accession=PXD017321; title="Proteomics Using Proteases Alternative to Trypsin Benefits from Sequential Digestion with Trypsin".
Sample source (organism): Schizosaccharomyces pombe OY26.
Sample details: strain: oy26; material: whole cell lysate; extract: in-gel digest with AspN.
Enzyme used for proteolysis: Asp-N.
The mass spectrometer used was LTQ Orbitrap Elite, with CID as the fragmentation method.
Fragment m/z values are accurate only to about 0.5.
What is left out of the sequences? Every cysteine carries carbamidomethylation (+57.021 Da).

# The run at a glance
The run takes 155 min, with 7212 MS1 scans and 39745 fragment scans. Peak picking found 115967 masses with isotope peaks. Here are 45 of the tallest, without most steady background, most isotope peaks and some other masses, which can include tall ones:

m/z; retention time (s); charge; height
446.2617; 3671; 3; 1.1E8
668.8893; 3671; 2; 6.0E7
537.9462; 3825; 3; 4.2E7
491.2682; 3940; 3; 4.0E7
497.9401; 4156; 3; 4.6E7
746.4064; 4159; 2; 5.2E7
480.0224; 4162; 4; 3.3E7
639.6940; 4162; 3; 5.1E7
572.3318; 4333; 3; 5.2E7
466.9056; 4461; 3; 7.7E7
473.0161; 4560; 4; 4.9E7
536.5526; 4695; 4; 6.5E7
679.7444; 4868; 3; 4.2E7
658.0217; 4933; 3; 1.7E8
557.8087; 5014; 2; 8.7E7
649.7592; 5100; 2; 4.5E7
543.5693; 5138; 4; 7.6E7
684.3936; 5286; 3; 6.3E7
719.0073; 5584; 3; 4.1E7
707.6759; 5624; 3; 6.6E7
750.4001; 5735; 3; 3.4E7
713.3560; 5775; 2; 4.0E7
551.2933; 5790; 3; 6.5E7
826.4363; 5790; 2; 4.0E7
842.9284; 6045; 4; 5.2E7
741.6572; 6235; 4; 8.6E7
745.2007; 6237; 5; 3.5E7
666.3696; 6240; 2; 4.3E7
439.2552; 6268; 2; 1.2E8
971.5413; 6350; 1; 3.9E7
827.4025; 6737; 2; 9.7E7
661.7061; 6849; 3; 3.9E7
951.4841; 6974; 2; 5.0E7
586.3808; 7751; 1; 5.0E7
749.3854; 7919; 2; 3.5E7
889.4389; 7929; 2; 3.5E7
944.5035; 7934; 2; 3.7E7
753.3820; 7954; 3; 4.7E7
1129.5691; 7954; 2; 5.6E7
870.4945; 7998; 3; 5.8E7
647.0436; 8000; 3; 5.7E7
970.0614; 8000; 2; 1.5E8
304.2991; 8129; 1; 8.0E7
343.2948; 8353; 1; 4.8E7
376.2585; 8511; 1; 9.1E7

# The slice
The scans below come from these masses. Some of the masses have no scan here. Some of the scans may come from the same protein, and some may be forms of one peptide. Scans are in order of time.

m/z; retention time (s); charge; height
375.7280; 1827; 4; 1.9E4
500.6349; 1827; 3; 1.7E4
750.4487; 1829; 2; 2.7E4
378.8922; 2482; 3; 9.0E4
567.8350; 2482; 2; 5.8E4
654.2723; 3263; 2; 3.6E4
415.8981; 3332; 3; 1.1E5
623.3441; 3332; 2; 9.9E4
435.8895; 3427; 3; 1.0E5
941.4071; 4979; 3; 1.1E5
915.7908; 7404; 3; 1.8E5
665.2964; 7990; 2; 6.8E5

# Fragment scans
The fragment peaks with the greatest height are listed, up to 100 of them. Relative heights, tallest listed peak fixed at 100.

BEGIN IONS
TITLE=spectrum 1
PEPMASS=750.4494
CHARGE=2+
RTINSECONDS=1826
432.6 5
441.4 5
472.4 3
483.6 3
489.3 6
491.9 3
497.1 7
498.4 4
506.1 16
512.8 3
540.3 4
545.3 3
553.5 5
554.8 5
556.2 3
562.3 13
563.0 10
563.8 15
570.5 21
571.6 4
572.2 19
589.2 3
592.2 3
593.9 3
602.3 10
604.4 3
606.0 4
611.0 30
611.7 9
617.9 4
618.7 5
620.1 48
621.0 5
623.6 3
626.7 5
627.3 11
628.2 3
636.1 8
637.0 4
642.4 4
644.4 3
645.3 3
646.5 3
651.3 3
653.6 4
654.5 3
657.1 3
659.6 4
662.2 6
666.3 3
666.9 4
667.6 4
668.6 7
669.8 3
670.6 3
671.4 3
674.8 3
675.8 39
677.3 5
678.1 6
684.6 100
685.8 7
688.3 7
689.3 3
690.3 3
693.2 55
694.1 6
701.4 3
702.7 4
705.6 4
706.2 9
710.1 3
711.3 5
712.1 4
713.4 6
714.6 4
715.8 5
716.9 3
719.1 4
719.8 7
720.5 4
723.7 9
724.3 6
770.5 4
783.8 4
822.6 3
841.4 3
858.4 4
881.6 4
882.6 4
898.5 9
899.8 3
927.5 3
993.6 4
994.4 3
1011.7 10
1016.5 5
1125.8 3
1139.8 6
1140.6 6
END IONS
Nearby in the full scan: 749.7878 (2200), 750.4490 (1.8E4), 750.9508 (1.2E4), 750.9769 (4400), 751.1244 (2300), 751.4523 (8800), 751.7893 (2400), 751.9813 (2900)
Candidates:
- DIEKRKKLKVEN: 0.99
Assigned peaks: 489.3 = y(4), 563.0 = y(9)-H2O²⁺, 570.5 = b(9)²⁺, 572.2 = y(9)²⁺, 602.3 = y(5), 620.1 = b(10)²⁺, 627.3 = y(10)-H2O²⁺, 642.4 = b(5), 684.6 = b(11)²⁺, 693.2 = y(11)²⁺, 770.5 = b(6), 858.4 = y(7), 898.5 = b(7), 993.6 = b(8)-H2O, 1011.7 = b(8), 1139.8 = b(9)

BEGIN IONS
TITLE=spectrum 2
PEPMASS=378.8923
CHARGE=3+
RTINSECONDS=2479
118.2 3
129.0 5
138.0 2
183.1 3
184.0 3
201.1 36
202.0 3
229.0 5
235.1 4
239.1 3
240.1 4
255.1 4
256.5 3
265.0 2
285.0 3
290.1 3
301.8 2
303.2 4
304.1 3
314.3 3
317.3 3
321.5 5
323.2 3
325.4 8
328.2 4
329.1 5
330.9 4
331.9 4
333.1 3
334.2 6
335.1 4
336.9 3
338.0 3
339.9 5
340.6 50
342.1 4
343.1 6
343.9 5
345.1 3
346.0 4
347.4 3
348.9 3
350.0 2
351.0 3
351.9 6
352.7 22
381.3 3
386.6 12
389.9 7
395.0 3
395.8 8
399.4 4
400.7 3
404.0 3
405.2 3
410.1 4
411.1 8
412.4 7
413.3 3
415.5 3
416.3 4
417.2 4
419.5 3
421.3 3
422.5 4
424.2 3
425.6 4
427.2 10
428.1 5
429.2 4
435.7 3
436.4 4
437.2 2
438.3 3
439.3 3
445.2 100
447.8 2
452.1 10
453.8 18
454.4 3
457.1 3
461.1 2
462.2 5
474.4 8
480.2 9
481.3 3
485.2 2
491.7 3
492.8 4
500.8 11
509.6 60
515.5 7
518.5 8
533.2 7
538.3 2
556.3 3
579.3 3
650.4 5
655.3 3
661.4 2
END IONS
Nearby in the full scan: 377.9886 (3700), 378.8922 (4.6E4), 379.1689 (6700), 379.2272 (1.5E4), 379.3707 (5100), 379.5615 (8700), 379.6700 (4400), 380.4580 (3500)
Candidates:
- DLQKAVKPHV: 0.99
Assigned peaks: 201.1 = a(2), 229.0 = b(2), 255.1 = y(2), 340.6 = y(9)³⁺, 453.8 = y(8)²⁺, 480.2 = y(4), 481.3 = y(4) isotope, 485.2 = b(4), 509.6 = b(9)²⁺, 556.3 = b(5), 579.3 = y(5), 650.4 = y(6), 655.3 = b(6)

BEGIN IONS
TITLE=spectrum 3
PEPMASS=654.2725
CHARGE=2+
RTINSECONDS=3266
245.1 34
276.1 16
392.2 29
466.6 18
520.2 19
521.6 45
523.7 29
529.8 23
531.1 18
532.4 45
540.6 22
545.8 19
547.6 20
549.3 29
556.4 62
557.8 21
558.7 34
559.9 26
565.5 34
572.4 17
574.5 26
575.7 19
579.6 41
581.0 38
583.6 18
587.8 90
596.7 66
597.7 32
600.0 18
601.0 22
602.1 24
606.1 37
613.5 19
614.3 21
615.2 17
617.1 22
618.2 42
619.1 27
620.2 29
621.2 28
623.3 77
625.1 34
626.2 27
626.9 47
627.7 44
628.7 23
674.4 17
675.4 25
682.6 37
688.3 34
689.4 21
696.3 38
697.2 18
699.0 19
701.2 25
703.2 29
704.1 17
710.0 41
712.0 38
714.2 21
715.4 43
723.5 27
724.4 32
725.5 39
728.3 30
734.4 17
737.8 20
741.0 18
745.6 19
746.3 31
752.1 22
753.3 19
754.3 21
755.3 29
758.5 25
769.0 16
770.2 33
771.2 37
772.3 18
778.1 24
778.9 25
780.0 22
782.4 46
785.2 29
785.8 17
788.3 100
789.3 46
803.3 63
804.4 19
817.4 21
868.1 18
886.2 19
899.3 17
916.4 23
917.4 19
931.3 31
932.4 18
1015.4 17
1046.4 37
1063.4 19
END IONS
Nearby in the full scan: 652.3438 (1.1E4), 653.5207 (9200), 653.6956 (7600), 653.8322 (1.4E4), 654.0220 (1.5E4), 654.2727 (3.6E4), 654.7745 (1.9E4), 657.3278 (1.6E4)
Candidates:
- DEFKPADGADNE: 0.99
Assigned peaks: 245.1 = b(2), 392.2 = b(3), 520.2 = b(4), 532.4 = y(10)²⁺, 596.7 = y(11)²⁺, 617.1 = b(5), 620.2 = y(6), 688.3 = b(6), 788.3 = y(8), 789.3 = y(8) isotope, 803.3 = b(7), 804.4 = b(7) isotope, 916.4 = y(9), 931.3 = b(9), 932.4 = b(9) isotope, 1046.4 = b(10), 1063.4 = y(10)

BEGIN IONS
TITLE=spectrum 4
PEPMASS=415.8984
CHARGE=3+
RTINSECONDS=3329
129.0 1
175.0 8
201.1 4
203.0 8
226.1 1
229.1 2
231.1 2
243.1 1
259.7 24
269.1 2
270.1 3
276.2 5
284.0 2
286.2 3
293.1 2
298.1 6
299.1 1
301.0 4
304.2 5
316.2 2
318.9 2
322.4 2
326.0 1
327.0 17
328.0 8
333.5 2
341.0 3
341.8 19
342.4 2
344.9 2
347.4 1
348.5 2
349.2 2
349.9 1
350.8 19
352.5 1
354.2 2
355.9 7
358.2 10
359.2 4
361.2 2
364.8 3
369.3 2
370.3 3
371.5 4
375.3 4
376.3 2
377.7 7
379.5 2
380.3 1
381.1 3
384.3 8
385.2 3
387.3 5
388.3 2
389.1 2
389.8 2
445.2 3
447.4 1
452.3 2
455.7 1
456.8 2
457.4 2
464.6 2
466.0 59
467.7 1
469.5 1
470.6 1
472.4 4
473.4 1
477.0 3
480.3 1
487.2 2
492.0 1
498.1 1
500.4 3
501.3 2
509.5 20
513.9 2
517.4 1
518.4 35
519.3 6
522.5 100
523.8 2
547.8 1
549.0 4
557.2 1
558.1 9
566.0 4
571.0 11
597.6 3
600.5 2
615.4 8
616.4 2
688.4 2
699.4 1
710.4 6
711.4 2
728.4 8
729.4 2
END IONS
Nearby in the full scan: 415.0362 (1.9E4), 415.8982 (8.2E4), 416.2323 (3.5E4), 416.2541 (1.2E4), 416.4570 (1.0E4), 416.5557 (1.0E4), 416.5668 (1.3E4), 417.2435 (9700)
Candidates:
- DSINKGILERT: 0.99
Assigned peaks: 175.0 = a(2), 203.0 = b(2), 259.7 = y(4)²⁺, 276.2 = y(2), 466.0 = y(8)²⁺, 518.4 = y(4), 519.3 = y(4) isotope, 522.5 = y(9)²⁺, 558.1 = b(5), 615.4 = b(6), 616.4 = b(6) isotope, 728.4 = b(7), 729.4 = b(7) isotope

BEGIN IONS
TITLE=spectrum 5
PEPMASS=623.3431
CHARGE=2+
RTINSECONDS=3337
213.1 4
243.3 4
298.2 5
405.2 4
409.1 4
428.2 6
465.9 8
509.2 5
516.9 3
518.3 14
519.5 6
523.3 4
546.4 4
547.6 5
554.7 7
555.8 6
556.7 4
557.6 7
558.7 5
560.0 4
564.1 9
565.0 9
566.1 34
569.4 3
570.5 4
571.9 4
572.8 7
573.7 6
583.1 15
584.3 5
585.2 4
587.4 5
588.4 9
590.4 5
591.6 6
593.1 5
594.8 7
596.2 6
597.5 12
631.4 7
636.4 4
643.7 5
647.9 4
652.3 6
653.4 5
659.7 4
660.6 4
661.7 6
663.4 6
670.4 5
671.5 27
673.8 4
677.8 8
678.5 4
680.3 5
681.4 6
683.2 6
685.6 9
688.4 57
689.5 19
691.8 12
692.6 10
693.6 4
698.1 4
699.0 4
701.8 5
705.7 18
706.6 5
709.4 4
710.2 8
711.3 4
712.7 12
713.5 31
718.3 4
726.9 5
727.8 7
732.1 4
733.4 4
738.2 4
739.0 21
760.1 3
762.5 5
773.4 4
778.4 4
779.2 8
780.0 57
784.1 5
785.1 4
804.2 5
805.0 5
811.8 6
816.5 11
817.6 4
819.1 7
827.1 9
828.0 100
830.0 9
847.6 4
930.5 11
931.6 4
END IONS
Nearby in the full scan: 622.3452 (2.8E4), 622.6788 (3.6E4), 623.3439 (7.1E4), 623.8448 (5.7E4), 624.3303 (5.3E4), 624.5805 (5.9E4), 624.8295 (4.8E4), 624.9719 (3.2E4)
Candidates:
- DSINKGILERT: 0.99
Assigned peaks: 298.2 = b(3)-H2O, 405.2 = y(3), 465.9 = y(8)²⁺, 518.3 = y(4), 566.1 = y(10)²⁺, 631.4 = y(5), 688.4 = y(6), 689.5 = y(6) isotope, 816.5 = y(7), 817.6 = y(7) isotope, 930.5 = y(8), 931.6 = y(8) isotope

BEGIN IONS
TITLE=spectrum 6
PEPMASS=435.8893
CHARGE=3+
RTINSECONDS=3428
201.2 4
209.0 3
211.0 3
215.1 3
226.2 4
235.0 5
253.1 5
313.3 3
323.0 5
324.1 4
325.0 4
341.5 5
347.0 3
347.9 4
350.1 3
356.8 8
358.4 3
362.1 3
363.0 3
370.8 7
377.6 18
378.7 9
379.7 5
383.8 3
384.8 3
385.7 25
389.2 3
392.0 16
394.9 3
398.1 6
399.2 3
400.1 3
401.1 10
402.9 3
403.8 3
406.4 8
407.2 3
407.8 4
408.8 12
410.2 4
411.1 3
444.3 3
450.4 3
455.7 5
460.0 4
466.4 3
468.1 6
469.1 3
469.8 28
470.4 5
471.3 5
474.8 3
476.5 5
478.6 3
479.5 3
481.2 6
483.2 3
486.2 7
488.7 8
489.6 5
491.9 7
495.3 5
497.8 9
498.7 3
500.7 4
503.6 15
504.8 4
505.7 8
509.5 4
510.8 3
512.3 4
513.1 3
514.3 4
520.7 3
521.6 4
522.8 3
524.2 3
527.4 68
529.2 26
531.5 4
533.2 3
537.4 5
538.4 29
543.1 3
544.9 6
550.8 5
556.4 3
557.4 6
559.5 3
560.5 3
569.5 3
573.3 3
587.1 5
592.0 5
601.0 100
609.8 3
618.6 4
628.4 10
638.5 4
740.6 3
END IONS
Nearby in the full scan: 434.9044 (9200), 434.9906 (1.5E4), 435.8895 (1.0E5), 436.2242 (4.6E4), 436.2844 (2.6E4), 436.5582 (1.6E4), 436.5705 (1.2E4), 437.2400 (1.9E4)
Candidates:
- DVRRSAPGVDFS: 0.80
Assigned peaks: 215.1 = b(2), 253.1 = y(2), 392.0 = b(7)²⁺, 401.1 = b(11)³⁺, 469.8 = b(9)²⁺, 524.2 = y(5), 527.4 = b(10)²⁺ or b(4), 601.0 = b(11)²⁺

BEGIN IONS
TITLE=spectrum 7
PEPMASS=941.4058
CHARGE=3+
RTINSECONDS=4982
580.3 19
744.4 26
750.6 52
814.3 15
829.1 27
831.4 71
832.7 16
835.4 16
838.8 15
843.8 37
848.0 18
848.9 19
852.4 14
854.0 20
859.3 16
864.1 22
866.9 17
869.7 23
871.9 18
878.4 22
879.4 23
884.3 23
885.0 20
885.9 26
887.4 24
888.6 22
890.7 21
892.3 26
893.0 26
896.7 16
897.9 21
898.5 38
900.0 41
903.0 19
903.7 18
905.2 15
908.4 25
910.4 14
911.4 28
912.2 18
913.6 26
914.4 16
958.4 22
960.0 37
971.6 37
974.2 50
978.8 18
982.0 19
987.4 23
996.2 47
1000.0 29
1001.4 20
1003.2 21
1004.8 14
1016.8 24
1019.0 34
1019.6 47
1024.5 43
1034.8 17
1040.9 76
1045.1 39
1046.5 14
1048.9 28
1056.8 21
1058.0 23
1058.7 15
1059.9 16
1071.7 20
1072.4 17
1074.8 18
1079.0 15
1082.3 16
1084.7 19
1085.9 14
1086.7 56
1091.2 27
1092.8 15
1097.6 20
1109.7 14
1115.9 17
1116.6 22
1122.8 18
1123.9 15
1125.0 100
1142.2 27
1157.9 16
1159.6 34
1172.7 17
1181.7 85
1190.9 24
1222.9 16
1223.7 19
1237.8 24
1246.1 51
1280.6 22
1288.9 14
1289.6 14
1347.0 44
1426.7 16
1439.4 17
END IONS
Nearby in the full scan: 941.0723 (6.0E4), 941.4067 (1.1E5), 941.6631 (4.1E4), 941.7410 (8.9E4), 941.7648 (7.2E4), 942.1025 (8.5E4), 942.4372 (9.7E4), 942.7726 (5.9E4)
Candidates:
- DANVVEQSEKTTEDADEEPETEENL selected as M+1: 0.80
Assigned peaks: 831.4 = y(7), 866.9 = b(16)²⁺, 996.2 = b(18)²⁺, 1097.6 = y(19)²⁺, 1159.6 = b(21)²⁺, 1288.9 = b(23)²⁺

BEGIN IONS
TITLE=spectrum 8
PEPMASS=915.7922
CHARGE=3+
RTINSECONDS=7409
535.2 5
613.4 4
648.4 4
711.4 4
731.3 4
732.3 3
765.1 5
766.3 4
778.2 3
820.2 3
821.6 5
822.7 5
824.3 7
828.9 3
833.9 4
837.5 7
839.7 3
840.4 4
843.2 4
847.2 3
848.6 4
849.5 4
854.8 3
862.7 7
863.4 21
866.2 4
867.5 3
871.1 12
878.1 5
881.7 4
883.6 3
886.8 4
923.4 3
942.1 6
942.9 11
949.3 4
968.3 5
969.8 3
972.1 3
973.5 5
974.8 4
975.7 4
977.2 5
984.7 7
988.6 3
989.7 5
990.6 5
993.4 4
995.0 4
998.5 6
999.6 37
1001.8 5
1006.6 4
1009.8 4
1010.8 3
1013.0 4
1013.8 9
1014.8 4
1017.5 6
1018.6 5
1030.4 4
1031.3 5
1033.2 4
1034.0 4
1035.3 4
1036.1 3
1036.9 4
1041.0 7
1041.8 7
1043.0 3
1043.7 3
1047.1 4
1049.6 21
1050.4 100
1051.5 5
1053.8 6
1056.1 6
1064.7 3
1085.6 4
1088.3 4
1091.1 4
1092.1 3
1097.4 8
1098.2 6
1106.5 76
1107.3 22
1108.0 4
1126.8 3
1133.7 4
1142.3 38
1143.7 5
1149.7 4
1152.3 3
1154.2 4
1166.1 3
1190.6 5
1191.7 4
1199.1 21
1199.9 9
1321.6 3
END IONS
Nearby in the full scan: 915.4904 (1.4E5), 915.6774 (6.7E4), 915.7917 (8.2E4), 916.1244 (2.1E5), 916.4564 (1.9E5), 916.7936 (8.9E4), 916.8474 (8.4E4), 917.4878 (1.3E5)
Candidates:
- DSFNALTNAGLLNYAVKEIGEKCAF: 0.90
Assigned peaks: 535.2 = b(5), 648.4 = b(6), 711.4 = y(6), 863.4 = b(8), 1049.6 = y(19)²⁺, 1097.4 = y(20)-H2O²⁺ or y(20)-NH3²⁺, 1106.5 = y(20)²⁺

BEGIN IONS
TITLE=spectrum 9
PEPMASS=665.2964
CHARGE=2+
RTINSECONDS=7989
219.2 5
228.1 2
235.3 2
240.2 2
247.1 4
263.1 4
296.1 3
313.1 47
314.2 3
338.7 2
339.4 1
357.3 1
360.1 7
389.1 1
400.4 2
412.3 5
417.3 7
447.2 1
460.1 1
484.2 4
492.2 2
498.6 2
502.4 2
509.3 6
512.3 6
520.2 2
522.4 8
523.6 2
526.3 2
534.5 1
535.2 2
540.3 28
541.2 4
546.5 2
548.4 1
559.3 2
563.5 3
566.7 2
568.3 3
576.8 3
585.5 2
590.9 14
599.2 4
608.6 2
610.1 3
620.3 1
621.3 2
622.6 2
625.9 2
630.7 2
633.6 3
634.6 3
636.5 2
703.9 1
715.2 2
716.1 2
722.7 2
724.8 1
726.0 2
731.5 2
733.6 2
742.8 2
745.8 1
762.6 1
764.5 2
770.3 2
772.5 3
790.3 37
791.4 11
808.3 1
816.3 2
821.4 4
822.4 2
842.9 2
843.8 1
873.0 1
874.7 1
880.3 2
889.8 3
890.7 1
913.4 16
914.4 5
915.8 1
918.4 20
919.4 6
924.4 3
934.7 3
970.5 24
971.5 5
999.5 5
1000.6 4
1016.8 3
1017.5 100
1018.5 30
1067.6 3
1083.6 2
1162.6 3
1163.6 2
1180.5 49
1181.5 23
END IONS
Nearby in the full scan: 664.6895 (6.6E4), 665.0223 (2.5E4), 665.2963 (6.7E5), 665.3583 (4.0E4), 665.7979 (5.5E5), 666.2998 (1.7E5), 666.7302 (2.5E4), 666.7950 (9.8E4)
Candidates:
- DMLGPFEQVYM: 0.99
Assigned peaks: 219.2 = a(2), 247.1 = b(2), 313.1 = y(2), 360.1 = b(3), 412.3 = y(3), 417.3 = b(4), 522.4 = y(4)-H2O, 523.6 = y(4)-H2O isotope, 540.3 = y(4), 541.2 = y(4) isotope, 790.3 = b(7), 791.4 = b(7) isotope, 913.4 = y(7), 914.4 = y(7) isotope, 918.4 = b(8), 919.4 = b(8) isotope, 970.5 = y(8), 971.5 = y(8) isotope, 999.5 = b(9)-H2O, 1000.6 = b(9)-H2O isotope, 1017.5 = b(9), 1018.5 = b(9) isotope, 1083.6 = y(9), 1162.6 = b(10)-H2O, 1180.5 = b(10), 1181.5 = b(10) isotope

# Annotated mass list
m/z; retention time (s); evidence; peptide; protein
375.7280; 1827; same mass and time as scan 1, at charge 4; DIEKRKKLKVEN; ppp1
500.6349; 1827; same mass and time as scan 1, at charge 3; DIEKRKKLKVEN; ppp1
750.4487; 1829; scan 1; DIEKRKKLKVEN; ppp1
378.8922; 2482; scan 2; DLQKAVKPHV; rpa2
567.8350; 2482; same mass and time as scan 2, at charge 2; DLQKAVKPHV; rpa2
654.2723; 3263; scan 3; DEFKPADGADNE; ppp1
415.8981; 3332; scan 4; DSINKGILERT; ppp1
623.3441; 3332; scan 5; DSINKGILERT; ppp1
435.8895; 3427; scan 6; DVRRSAPGVDFS (uncertain); rpa2, if the peptide is right
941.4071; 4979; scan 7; DANVVEQSEKTTEDADEEPETEENL selected as M+1 (uncertain); ppp1, if the peptide is right
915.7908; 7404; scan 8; DSFNALTNAGLLNYAVKEIGEKCAF; rpa2
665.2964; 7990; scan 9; DMLGPFEQVYM; rpa2

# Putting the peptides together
- Scans 1, 3, 4 and 5: 3 peptides of Pescadillo homolog (ppp1, O60164). These scans cover residues 325-336, 426-436 and 596-607 of its 607 residues. Scan 7 may belong here too.
- Scans 2, 8 and 9: 3 peptides of Probable DNA-directed RNA polymerase I subunit RPA2 (rpa2, Q9P7X8). These scans cover residues 24-58 and 647-657 of its 1174 residues. Scan 6 may belong here too.